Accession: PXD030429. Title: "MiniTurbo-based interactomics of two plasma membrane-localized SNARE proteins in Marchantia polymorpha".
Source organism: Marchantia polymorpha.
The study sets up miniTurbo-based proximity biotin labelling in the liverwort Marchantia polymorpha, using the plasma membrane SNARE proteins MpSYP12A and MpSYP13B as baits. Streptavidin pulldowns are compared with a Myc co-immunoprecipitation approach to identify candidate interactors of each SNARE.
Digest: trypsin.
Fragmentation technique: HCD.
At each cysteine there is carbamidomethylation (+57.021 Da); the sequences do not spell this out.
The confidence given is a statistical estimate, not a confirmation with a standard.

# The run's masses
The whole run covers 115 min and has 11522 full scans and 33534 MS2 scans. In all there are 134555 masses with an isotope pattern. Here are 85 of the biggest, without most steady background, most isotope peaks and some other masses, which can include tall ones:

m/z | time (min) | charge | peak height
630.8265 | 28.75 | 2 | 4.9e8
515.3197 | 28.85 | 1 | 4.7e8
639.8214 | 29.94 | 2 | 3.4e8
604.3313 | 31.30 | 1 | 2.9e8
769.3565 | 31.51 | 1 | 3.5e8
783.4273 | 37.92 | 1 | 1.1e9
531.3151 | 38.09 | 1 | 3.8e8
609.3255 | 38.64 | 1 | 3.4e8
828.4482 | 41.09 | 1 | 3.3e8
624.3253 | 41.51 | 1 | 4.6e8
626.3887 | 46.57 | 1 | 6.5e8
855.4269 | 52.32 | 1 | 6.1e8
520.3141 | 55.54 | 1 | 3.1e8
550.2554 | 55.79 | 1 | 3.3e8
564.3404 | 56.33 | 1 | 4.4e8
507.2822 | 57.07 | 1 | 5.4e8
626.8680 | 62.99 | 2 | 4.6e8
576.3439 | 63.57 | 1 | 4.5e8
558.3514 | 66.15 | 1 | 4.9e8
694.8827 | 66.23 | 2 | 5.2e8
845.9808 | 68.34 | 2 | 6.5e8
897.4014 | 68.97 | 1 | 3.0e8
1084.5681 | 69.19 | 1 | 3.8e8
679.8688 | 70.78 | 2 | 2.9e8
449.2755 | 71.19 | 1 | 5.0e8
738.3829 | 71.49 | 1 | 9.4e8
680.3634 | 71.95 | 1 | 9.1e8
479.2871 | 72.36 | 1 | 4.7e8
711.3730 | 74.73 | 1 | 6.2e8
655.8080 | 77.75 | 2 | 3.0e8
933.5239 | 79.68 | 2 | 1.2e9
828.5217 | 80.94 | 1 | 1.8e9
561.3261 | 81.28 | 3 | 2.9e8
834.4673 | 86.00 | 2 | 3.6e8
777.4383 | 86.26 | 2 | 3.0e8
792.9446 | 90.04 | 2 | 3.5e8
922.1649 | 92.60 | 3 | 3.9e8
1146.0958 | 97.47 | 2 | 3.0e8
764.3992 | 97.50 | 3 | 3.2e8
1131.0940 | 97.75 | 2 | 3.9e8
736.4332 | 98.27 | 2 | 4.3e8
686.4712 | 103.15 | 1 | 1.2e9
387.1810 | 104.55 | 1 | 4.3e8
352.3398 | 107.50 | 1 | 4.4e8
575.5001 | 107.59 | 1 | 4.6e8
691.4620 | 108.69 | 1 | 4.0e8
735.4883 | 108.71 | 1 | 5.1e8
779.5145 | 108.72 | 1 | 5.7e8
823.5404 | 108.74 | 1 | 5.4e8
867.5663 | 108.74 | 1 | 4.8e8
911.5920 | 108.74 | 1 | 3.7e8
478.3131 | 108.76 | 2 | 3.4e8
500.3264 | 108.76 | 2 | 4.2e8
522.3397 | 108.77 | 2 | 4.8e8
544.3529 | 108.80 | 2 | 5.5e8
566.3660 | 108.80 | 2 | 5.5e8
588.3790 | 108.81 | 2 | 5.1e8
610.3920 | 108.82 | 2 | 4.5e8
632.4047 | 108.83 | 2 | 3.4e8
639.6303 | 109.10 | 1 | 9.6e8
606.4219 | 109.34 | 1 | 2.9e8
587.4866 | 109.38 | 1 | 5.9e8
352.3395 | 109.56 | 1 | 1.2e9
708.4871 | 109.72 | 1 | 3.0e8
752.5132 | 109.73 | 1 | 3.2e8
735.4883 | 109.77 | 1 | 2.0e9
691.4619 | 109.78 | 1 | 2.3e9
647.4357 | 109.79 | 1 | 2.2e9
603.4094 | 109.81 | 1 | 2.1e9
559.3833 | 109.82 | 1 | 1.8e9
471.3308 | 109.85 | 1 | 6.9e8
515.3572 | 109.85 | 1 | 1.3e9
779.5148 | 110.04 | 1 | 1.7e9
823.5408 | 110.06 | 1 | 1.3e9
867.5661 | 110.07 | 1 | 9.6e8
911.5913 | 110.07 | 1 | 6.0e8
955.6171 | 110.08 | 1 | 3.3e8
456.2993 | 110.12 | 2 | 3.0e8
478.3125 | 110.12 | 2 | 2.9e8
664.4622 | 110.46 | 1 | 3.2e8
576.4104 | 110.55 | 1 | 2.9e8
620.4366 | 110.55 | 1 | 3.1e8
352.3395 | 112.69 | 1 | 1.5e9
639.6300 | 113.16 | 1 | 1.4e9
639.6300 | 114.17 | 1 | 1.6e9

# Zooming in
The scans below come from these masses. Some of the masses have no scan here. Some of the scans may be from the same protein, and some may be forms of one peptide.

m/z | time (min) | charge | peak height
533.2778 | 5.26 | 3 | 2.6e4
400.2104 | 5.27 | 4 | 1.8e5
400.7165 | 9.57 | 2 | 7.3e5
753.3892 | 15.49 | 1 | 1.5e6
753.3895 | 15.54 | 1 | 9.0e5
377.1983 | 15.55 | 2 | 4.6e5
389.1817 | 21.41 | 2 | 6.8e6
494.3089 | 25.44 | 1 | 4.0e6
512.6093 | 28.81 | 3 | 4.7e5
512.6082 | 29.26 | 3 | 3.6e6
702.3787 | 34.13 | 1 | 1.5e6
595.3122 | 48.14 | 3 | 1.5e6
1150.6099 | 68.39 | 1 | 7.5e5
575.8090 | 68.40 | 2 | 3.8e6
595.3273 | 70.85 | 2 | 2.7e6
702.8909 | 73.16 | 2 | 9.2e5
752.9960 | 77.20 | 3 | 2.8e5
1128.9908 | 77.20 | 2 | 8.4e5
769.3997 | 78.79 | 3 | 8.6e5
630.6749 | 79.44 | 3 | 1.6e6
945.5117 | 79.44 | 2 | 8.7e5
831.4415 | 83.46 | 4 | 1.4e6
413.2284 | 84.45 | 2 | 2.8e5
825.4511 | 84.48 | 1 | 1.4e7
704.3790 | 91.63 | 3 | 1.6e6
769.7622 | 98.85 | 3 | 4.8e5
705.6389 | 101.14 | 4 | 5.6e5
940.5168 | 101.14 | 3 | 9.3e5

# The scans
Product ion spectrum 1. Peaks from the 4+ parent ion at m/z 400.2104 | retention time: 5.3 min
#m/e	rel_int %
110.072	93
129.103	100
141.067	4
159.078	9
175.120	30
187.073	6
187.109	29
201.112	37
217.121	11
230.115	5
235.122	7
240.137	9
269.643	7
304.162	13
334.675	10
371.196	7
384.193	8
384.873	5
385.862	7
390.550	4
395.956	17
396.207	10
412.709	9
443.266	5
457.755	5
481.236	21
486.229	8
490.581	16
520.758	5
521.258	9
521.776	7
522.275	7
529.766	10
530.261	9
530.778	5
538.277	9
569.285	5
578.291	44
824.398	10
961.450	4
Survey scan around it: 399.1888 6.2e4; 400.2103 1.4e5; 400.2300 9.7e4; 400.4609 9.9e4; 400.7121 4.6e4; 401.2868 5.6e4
Match: KGEKPPHGTQHPER (99%)
From: Uncharacterized protein (Mp_1g00250, A0AAF6AJW5)
Assignments: 110.072 [Imm-H]; 141.067 [internal-GT-H2O]; 159.078 [internal-GT]; 175.120 [y1]; 187.073 [internal-GE]; 201.112 [y3++]; 230.115 [internal-TQ]; 235.122 [internal-PH]; 269.643 [y4++]; 304.162 [y2]; 384.193 [y6++]; 385.862 [y10+++]; 395.956 [precursor-NH3++++]; 396.207 [precursor-NH3++++ isotope]; 412.709 [y7++]; 443.266 [b4]; 457.755 [b9-H2O++]; 481.236 [y8++]; 490.581 [y13+++]; 520.758 [y9-H2O++]; 521.258 [y4-NH3]; 521.776 [b10-H2O++]; 522.275 [b10-NH3++]; 529.766 [y9++]; 530.778 [b10++]; 538.277 [y4]; 569.285 [y10-H2O++]; 578.291 [y10++]; 824.398 [y7]; 961.450 [y8]

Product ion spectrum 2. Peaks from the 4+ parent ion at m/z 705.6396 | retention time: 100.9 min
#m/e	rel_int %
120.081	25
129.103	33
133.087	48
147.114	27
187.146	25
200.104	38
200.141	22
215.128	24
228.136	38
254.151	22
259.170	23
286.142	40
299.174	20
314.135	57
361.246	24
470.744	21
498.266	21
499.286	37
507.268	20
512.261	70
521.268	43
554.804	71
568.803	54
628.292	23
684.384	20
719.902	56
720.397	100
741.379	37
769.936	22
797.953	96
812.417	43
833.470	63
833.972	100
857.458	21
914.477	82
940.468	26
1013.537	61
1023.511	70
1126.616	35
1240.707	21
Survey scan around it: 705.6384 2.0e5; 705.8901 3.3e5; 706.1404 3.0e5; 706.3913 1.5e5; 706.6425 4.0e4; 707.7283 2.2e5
Match: (ac)-GDVAKDLAAGTLAGVAQLLVGHPFDTIK (99%)
From: Mitochondrial carnitine/acylcarnitine carrier-like protein (Mp_7g16920, A0AAF6C0K1)
Assignments: 120.081 [Imm-F]; 129.103 [y1-H2O]; 147.114 [y1]; 200.104 [internal-AQ]; 200.141 [internal-AK]; 228.136 [internal-AGV]; 286.142 [a3]; 299.174 [internal-VAQ]; 314.135 [b3]; 361.246 [y3]; 470.744 [b10++]; 498.266 [y9-H2O++]; 507.268 [y9++]; 512.261 [b11-H2O++]; 521.268 [b11++]; 554.804 [y10-H2O++]; 568.803 [b12-H2O++]; 628.292 [b6]; 684.384 [y12++]; 719.902 [y13++]; 720.397 [y6]; 741.379 [b7]; 797.953 [y15++]; 812.417 [b8]; 833.470 [y16++]; 833.972 [y16++ isotope]; 857.458 [y7]; 914.477 [y8]; 940.468 [b10]; 1013.537 [y9]; 1023.511 [b11-H2O]; 1126.616 [y10]

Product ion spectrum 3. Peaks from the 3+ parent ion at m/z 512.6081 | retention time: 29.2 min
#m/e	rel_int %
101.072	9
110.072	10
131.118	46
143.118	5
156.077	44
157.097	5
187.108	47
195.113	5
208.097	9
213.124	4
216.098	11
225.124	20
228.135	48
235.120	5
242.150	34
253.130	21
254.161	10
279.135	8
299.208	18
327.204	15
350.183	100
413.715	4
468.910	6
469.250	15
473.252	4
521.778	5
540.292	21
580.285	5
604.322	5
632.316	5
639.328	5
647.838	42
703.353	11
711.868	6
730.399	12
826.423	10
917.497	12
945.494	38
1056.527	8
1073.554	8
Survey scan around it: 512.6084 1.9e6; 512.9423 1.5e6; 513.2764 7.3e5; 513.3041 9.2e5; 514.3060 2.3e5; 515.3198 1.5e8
Match: LQSQPRPPPGQPPH (99%)
From: Mitochondrial carnitine/acylcarnitine carrier-like protein (Mp_7g16920, A0AAF6C0K1)
Assignments: 101.072 [Imm-Q]; 110.072 [Imm-H]; 156.077 [y1]; 195.113 [internal-PP]; 216.098 [internal-QS]; 225.124 [b2-NH3]; 235.120 [y2-H2O]; 242.150 [b2]; 253.130 [y2]; 254.161 [internal-PR]; 350.183 [y3]; 413.715 [y8++]; 469.250 [internal-SQPR]; 540.292 [y10++]; 604.322 [y11++]; 632.316 [y6]; 639.328 [y12-NH3++]; 647.838 [y12++]; 703.353 [y13-NH3++]; 711.868 [y13++]; 826.423 [y8]

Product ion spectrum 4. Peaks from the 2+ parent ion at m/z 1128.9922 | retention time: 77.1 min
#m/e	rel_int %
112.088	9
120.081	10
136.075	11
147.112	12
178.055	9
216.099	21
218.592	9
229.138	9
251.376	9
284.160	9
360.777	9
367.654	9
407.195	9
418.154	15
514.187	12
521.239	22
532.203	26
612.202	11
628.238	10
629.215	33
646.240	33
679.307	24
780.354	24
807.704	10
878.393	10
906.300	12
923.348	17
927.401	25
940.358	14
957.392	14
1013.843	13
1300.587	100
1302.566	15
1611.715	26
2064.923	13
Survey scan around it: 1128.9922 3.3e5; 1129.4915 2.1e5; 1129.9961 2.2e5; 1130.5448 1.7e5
Match: NTSDNNPDVPFEFTSANMEK (99%)
From: Uncharacterized protein (Mp_1g00250, A0AAF6AJW5)
Assignments: 120.081 [Imm-F]; 147.112 [y1]; 216.099 [b2]; 407.195 [y3]; 418.154 [b4]; 514.187 [b5-H2O]; 521.239 [y4]; 532.203 [b5]; 628.238 [b6-H2O]; 629.215 [b6-NH3]; 646.240 [b6]; 679.307 [y6]; 780.354 [y7]; 940.358 [b9-NH3]; 957.392 [b9]; 1300.587 [y11]; 1611.715 [y14]

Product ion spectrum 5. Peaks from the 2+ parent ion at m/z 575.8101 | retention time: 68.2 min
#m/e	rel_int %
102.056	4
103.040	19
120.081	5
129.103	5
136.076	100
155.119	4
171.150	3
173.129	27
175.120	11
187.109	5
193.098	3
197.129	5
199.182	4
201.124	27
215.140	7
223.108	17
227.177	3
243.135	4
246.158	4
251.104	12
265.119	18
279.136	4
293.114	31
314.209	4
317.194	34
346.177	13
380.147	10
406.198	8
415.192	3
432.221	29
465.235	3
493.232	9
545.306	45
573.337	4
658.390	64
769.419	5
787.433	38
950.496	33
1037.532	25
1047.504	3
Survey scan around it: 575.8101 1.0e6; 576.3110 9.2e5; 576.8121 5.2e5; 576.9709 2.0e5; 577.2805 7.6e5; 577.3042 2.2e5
Match: LSYELIDAAR (99%)
From: Small ribosomal subunit protein uS7c (rps7, A0A2Z6DSZ7)
Assignments: 102.056 [Imm-E]; 136.076 [Imm-Y]; 173.129 [a2]; 175.120 [y1]; 199.182 [internal-LI-CO]; 201.124 [b2]; 215.140 [internal-EL-CO]; 223.108 [internal-SY-CO]; 227.177 [internal-LI]; 243.135 [internal-EL]; 246.158 [y2]; 251.104 [internal-SY]; 265.119 [internal-YE-CO]; 293.114 [internal-YE]; 317.194 [y3]; 346.177 [b3-H2O]; 380.147 [internal-SYE]; 406.198 [internal-YEL]; 415.192 [y4-NH3]; 432.221 [y4]; 465.235 [a4]; 493.232 [b4]; 545.306 [y5]; 658.390 [y6]; 769.419 [y7-H2O]; 787.433 [y7]; 950.496 [y8]; 1037.532 [y9]

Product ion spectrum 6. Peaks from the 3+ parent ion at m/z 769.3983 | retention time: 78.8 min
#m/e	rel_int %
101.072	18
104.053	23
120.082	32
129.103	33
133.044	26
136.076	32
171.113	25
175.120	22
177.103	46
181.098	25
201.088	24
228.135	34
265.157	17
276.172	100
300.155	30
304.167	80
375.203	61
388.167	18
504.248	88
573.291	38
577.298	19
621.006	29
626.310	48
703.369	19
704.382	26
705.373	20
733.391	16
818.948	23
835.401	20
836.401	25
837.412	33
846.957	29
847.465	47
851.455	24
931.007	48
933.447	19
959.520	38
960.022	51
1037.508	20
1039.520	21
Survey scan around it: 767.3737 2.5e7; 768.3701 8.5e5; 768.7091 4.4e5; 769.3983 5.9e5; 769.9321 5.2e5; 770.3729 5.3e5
Match: LNCGPAGGLTTLLGEPKPPPCR via the M+1 peak (90%)
From: Uncharacterized protein (Mp_1g00250, A0AAF6AJW5)
Assignments: 133.044 [Imm-C(cam)]; 175.120 [y1]; 228.135 [b2]; 300.155 [internal-LGE]; 388.167 [b3]; 626.310 [y5]; 733.391 [y13++]; 846.957 [y16++]; 847.465 [y16++ isotope]; 851.455 [y7]; 931.007 [y18++]; 959.520 [y19++]; 960.022 [y19++ isotope]; 1039.520 [y20++]

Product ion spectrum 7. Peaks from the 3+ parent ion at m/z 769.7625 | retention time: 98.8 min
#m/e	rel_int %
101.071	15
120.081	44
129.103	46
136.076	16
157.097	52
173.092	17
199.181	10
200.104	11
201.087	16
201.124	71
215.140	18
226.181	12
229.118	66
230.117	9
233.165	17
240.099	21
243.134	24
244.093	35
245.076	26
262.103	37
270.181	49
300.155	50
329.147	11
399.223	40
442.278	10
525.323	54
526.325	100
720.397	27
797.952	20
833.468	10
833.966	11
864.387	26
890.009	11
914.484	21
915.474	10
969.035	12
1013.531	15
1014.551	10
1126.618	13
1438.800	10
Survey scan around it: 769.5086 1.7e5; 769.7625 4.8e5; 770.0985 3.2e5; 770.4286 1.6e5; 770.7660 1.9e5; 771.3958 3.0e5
Against scan 2, the neutral mass is about 512.26 Da lighter. Shared peaks include that scan's y6, y8, y9, y10, y15++ and y16++. Shifted by that mass: that scan's b7 to 229.118 (b2 here), b8 to 300.155 (b3 here).
Match: DLAAGTLAGVAQLLVGHPFDTIK (99%)
From: Mitochondrial carnitine/acylcarnitine carrier-like protein (Mp_7g16920, A0AAF6C0K1)
Assignments: 101.071 [Imm-Q]; 120.081 [Imm-F]; 129.103 [y1-H2O]; 200.104 [internal-AAG]; 201.124 [a2]; 229.118 [b2]; 270.181 [internal-LVG]; 300.155 [b3]; 720.397 [y6]; 797.952 [y15++]; 833.468 [y16++]; 833.966 [b18-H2O++]; 890.009 [y17++]; 914.484 [y8]; 969.035 [y19++]; 1013.531 [y9]; 1126.618 [y10]; 1438.800 [y13]

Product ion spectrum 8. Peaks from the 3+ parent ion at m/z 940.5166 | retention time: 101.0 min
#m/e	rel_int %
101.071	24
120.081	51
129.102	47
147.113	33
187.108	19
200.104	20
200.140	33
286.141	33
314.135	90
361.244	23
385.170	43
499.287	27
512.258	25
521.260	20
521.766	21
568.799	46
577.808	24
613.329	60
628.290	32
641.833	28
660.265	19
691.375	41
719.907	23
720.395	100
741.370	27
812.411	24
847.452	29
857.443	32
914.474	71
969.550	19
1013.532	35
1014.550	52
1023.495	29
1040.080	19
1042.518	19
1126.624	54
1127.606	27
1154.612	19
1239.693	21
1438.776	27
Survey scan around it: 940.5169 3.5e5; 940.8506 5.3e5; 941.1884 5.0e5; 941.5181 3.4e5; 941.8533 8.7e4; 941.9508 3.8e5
The same neutral mass as scan 2, at another charge and at about the same time. The peaks in common include that scan's y1, y3, y6, y7, y8, y9, y10 and y13++.
Match: (ac)-GDVAKDLAAGTLAGVAQLLVGHPFDTIK (99%)
From: Mitochondrial carnitine/acylcarnitine carrier-like protein (Mp_7g16920, A0AAF6C0K1)
Assignments: 101.071 [Imm-Q]; 120.081 [Imm-F]; 129.102 [y1-H2O]; 147.113 [y1]; 200.104 [internal-AQ]; 200.140 [internal-AK]; 286.141 [a3]; 314.135 [b3]; 361.244 [y3]; 385.170 [b4]; 512.258 [b11-H2O++]; 521.260 [b11++]; 521.766 [b11++ isotope]; 568.799 [b12-H2O++]; 577.808 [b12++]; 613.329 [b13++]; 628.290 [b6]; 641.833 [b14++]; 691.375 [b15++]; 719.907 [y13++]; 720.395 [y6]; 741.370 [b7]; 812.411 [b8]; 847.452 [b18++]; 857.443 [y7]; 914.474 [y8]; 1013.532 [y9]; 1023.495 [b11-H2O]; 1040.080 [y21++]; 1126.624 [y10]; 1154.612 [b12]; 1239.693 [y11]

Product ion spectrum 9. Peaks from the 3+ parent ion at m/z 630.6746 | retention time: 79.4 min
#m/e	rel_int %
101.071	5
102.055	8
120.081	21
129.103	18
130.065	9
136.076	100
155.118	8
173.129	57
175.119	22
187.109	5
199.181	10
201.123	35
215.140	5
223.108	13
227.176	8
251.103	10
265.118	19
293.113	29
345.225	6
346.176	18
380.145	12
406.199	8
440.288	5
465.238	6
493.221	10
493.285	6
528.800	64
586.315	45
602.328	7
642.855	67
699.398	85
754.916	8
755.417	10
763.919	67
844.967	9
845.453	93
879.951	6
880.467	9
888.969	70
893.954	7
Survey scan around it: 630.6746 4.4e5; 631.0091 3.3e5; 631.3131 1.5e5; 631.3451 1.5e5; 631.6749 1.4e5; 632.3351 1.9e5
Match: LSYELIDAARDNGIAIR (99%)
From: Small ribosomal subunit protein uS7c (rps7, A0A2Z6DSZ7)
Assignments: 102.055 [Imm-E]; 136.076 [Imm-Y]; 173.129 [a2]; 175.119 [y1]; 199.181 [internal-LI-CO]; 201.123 [b2]; 223.108 [internal-SY-CO]; 227.176 [internal-LI]; 251.103 [internal-SY]; 265.118 [internal-YE-CO]; 293.113 [internal-YE]; 346.176 [b3-H2O]; 380.145 [internal-SYE]; 406.199 [internal-YEL]; 493.285 [y9++]; 528.800 [y10++]; 586.315 [y11++]; 642.855 [y12++]; 699.398 [y13++]; 754.916 [y14-H2O++]; 755.417 [y14-H2O++ isotope]; 763.919 [y14++]; 845.453 [y15++]; 888.969 [y16++]

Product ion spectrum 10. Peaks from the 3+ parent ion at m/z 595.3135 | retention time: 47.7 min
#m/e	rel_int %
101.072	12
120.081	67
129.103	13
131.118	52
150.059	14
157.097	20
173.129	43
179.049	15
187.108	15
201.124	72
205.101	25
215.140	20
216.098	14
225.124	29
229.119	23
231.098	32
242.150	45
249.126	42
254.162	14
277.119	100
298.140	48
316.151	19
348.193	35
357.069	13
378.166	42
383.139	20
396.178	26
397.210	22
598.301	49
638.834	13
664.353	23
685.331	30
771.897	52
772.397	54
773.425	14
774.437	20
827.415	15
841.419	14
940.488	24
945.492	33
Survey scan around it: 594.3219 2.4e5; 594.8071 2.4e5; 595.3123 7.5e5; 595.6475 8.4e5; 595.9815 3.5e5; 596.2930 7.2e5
Against scan 3, the neutral mass is about 248.12 Da heavier. Shared peaks include that scan's b2. Moved by the same mass, divided by the ion's charge: scan 3's y3 to 598.301 (y5 here), y10++ to 664.353 (y12++ here), y12++ to 771.897 (y14++ here).
Match: LQSQPRPPPGQPPHFT (60%)
From: Mitochondrial carnitine/acylcarnitine carrier-like protein (Mp_7g16920, A0AAF6C0K1), if the peptide is right
Assignments: 101.072 [Imm-Q]; 120.081 [Imm-F]; 225.124 [b2-NH3]; 242.150 [b2]; 249.126 [y2-H2O]; 598.301 [y5]; 664.353 [y12++]; 771.897 [y14++]; 772.397 [y14++ isotope]; 827.415 [y15-NH3++]

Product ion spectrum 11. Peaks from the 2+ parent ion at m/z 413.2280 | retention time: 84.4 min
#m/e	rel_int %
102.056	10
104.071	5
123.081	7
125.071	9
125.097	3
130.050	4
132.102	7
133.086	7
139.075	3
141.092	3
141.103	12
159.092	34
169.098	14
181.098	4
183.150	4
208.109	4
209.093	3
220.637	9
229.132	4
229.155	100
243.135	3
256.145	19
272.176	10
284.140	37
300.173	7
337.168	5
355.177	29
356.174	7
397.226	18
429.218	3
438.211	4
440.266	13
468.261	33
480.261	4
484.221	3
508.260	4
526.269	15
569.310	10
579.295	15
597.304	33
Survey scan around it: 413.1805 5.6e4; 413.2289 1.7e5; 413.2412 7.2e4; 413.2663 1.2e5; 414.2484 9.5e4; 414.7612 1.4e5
Match: APWLEPL (98%)
From: Photosystem II CP43 reaction center protein (psbC, P06414)
Assignments: 102.056 [Imm-E]; 132.102 [y1]; 141.103 [a2]; 159.092 [Imm-W]; 169.098 [b2]; 229.155 [y2]; 243.135 [internal-LE]; 256.145 [internal-PW-CO]; 272.176 [internal-WL-CO]; 284.140 [internal-PW]; 300.173 [internal-WL]; 337.168 [b3-H2O]; 355.177 [b3]; 397.226 [internal-PWL]; 440.266 [a4]; 468.261 [b4]; 526.269 [internal-PWLE]; 569.310 [a5]; 579.295 [b5-H2O]; 597.304 [b5]

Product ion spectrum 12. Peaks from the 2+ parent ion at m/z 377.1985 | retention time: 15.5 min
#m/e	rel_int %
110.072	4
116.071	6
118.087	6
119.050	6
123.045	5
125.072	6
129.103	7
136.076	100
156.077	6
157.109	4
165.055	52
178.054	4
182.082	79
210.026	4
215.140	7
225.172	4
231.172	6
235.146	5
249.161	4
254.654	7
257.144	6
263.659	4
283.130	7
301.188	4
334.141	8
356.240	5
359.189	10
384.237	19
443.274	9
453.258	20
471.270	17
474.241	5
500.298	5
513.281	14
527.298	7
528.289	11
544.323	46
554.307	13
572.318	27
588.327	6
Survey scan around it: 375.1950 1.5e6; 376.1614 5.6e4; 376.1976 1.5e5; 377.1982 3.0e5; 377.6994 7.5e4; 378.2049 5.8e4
Match: RIGGSTY (85%)
From: Small ribosomal subunit protein uS7c (rps7, A0A2Z6DSZ7)
Assignments: 136.076 [Imm-Y]; 182.082 [y1]; 283.130 [y2]; 356.240 [a4]; 384.237 [b4]; 443.274 [a5]; 453.258 [b5-H2O]; 471.270 [b5]; 544.323 [a6]; 554.307 [b6-H2O]; 572.318 [b6]

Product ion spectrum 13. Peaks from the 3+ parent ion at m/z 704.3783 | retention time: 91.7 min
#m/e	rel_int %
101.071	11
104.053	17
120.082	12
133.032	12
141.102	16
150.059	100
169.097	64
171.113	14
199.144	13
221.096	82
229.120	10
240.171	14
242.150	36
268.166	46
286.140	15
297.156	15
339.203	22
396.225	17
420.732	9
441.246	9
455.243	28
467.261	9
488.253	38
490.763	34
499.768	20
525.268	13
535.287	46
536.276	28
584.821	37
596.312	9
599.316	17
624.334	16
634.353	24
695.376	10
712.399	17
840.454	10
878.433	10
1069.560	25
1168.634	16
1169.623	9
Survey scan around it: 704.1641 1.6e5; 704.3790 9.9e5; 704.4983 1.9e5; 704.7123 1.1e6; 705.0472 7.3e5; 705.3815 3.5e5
Match: LQAQSALQSAAVVVEGAPAVAM (90%)
From: Mitochondrial carnitine/acylcarnitine carrier-like protein (Mp_7g16920, A0AAF6C0K1)
Assignments: 101.071 [Imm-Q]; 104.053 [Imm-M]; 150.059 [y1]; 221.096 [y2]; 242.150 [b2]; 268.166 [internal-PAV]; 286.140 [internal-VEG]; 297.156 [internal-GAPA]; 339.203 [internal-APAV]; 441.246 [b4]; 488.253 [y5]; 599.316 [b6]; 695.376 [b7-NH3]; 712.399 [b7]; 840.454 [b8]; 1069.560 [b11]; 1168.634 [b12]

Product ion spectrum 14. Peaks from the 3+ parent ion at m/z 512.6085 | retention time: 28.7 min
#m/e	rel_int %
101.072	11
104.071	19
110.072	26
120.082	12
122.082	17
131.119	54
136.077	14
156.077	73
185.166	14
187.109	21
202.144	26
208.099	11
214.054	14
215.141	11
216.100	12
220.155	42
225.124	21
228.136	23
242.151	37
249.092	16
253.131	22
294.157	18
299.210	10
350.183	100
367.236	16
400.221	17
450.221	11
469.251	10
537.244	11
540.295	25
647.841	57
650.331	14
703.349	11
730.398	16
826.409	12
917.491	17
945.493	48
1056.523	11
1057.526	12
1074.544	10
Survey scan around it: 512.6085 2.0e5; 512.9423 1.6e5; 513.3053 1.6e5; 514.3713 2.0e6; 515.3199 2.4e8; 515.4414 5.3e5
Same precursor as scan 3. The peaks in common include that scan's b2, y1, y2, y3, y10++ and y12++.
Match: LQSQPRPPPGQPPH (90%)
From: Mitochondrial carnitine/acylcarnitine carrier-like protein (Mp_7g16920, A0AAF6C0K1)
Assignments: 101.072 [Imm-Q]; 110.072 [Imm-H]; 156.077 [y1]; 216.100 [internal-QS]; 225.124 [b2-NH3]; 242.151 [b2]; 253.131 [y2]; 350.183 [y3]; 469.251 [internal-SQPR]; 540.295 [y10++]; 647.841 [y12++]; 703.349 [y13-NH3++]

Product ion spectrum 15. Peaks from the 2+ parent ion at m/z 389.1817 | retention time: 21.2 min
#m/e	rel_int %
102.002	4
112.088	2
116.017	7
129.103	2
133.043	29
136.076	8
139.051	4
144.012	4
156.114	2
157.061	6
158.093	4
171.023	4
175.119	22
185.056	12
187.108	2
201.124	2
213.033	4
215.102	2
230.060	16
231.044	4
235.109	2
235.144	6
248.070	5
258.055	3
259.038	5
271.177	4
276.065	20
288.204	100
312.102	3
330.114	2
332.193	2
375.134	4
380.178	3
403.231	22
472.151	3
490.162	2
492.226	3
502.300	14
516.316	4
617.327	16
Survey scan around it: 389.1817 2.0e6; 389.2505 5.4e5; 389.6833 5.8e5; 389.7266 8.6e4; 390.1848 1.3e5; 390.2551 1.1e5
Match: CDNLAGK (30%)
From: Uncharacterized protein (AXG93_2018s1310, A0A176WDI0), if the peptide is right
Assignments: 129.103 [y1-H2O]; 133.043 [a1]; 187.108 [y2-NH3]; 248.070 [a2]; 258.055 [b2-H2O]; 276.065 [b2]; 380.178 [precursor-H2O++]; 502.300 [y5]; 617.327 [y6]

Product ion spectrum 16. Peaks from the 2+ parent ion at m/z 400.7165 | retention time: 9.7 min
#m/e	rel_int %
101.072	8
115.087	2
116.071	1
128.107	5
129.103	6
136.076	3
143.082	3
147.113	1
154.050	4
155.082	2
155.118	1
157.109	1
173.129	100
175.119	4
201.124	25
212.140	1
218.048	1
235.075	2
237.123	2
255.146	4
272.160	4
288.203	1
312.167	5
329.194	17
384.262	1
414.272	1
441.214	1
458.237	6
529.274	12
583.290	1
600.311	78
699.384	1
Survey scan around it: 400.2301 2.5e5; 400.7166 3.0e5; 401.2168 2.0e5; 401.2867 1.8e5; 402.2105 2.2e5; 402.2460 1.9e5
Match: TVAAEGPR (99%)
From: Mitochondrial carnitine/acylcarnitine carrier-like protein (Mp_7g16920, A0AAF6C0K1)
Assignments: 115.087 [internal-AA-CO]; 143.082 [internal-AA]; 155.082 [internal-GP]; 157.109 [y1-H2O]; 173.129 [a2]; 175.119 [y1]; 201.124 [b2]; 255.146 [y2-NH3]; 272.160 [b3]; 312.167 [y3-NH3]; 329.194 [y3]; 441.214 [y4-NH3]; 458.237 [y4]; 529.274 [y5]; 583.290 [y6-NH3]; 600.311 [y6]; 699.384 [y7]

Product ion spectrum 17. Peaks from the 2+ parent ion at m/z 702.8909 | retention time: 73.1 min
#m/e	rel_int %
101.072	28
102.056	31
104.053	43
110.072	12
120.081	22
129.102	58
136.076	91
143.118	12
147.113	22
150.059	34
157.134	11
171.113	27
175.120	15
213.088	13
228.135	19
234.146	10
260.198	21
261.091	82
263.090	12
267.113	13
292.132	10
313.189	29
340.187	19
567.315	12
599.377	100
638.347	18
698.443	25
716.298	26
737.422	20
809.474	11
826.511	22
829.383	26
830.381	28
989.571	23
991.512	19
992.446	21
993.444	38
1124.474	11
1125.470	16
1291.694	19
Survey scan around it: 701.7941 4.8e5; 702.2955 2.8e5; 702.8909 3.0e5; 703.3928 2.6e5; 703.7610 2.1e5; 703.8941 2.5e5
Match: IGGSTYQVPLEIK (99%)
From: Small ribosomal subunit protein uS7c (rps7, A0A2Z6DSZ7)
Assignments: 101.072 [Imm-Q]; 102.056 [Imm-E]; 129.102 [y1-H2O]; 136.076 [Imm-Y]; 143.118 [a2]; 147.113 [y1]; 171.113 [b2]; 228.135 [b3]; 260.198 [y2]; 340.187 [internal-PLE]; 599.377 [y5]; 698.443 [y6]; 809.474 [y7-NH3]; 826.511 [y7]; 989.571 [y8]; 1291.694 [y12]

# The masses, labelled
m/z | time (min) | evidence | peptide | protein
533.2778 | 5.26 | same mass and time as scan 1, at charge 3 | KGEKPPHGTQHPER | Uncharacterized protein (A0AAF6AJW5)
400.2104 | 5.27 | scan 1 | KGEKPPHGTQHPER | Uncharacterized protein (A0AAF6AJW5)
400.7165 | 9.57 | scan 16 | TVAAEGPR | Mitochondrial carnitine/acylcarnitine carrier-like protein (A0AAF6C0K1)
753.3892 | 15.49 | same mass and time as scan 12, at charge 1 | RIGGSTY | rps7
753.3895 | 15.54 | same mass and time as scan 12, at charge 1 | RIGGSTY | rps7
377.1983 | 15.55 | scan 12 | RIGGSTY | rps7
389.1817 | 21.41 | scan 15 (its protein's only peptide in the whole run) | CDNLAGK (only a guess) | Uncharacterized protein (A0A176WDI0), if the peptide is right (rests on one peptide)
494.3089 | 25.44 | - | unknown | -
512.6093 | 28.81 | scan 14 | LQSQPRPPPGQPPH | Mitochondrial carnitine/acylcarnitine carrier-like protein (A0AAF6C0K1)
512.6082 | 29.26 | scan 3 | LQSQPRPPPGQPPH | Mitochondrial carnitine/acylcarnitine carrier-like protein (A0AAF6C0K1)
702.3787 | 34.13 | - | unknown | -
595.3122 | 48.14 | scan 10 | LQSQPRPPPGQPPHFT (uncertain) | Mitochondrial carnitine/acylcarnitine carrier-like protein (A0AAF6C0K1), if the peptide is right
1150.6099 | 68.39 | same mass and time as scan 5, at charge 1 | LSYELIDAAR | rps7
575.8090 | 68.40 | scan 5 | LSYELIDAAR | rps7
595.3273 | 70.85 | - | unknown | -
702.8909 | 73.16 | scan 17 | IGGSTYQVPLEIK | rps7
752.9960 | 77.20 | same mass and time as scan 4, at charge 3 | NTSDNNPDVPFEFTSANMEK | Uncharacterized protein (A0AAF6AJW5)
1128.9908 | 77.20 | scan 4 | NTSDNNPDVPFEFTSANMEK | Uncharacterized protein (A0AAF6AJW5)
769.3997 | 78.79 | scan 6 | LNCGPAGGLTTLLGEPKPPPCR via the M+1 peak | Uncharacterized protein (A0AAF6AJW5)
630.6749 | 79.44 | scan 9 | LSYELIDAARDNGIAIR | rps7
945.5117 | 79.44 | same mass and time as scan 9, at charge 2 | LSYELIDAARDNGIAIR | rps7
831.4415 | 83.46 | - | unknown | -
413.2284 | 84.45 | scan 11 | APWLEPL | psbC
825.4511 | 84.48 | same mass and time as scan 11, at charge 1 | APWLEPL | psbC
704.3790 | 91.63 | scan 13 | LQAQSALQSAAVVVEGAPAVAM | Mitochondrial carnitine/acylcarnitine carrier-like protein (A0AAF6C0K1)
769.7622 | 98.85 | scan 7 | DLAAGTLAGVAQLLVGHPFDTIK | Mitochondrial carnitine/acylcarnitine carrier-like protein (A0AAF6C0K1)
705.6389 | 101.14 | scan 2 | (ac)-GDVAKDLAAGTLAGVAQLLVGHPFDTIK | Mitochondrial carnitine/acylcarnitine carrier-like protein (A0AAF6C0K1)
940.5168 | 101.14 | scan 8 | (ac)-GDVAKDLAAGTLAGVAQLLVGHPFDTIK | Mitochondrial carnitine/acylcarnitine carrier-like protein (A0AAF6C0K1)

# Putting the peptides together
- Scans 1, 4 and 6: 3 peptides of Uncharacterized protein (Mp_1g00250, A0AAF6AJW5). These scans cover residues 54-73 and 232-267 of its 272 residues.
- Scans 2, 3, 7, 8, 13, 14 and 16: 5 peptides of Mitochondrial carnitine/acylcarnitine carrier-like protein (Mp_7g16920, A0AAF6C0K1). These scans cover residues 2-29, 32-45, 56-63 and 132-153 of its 317 residues. Scan 10 may belong here too.
- Scans 5, 9, 12 and 17: 4 peptides of Small ribosomal subunit protein uS7c (rps7, A0A2Z6DSZ7). These scans cover residues 79-92 and 120-136 of its 155 residues.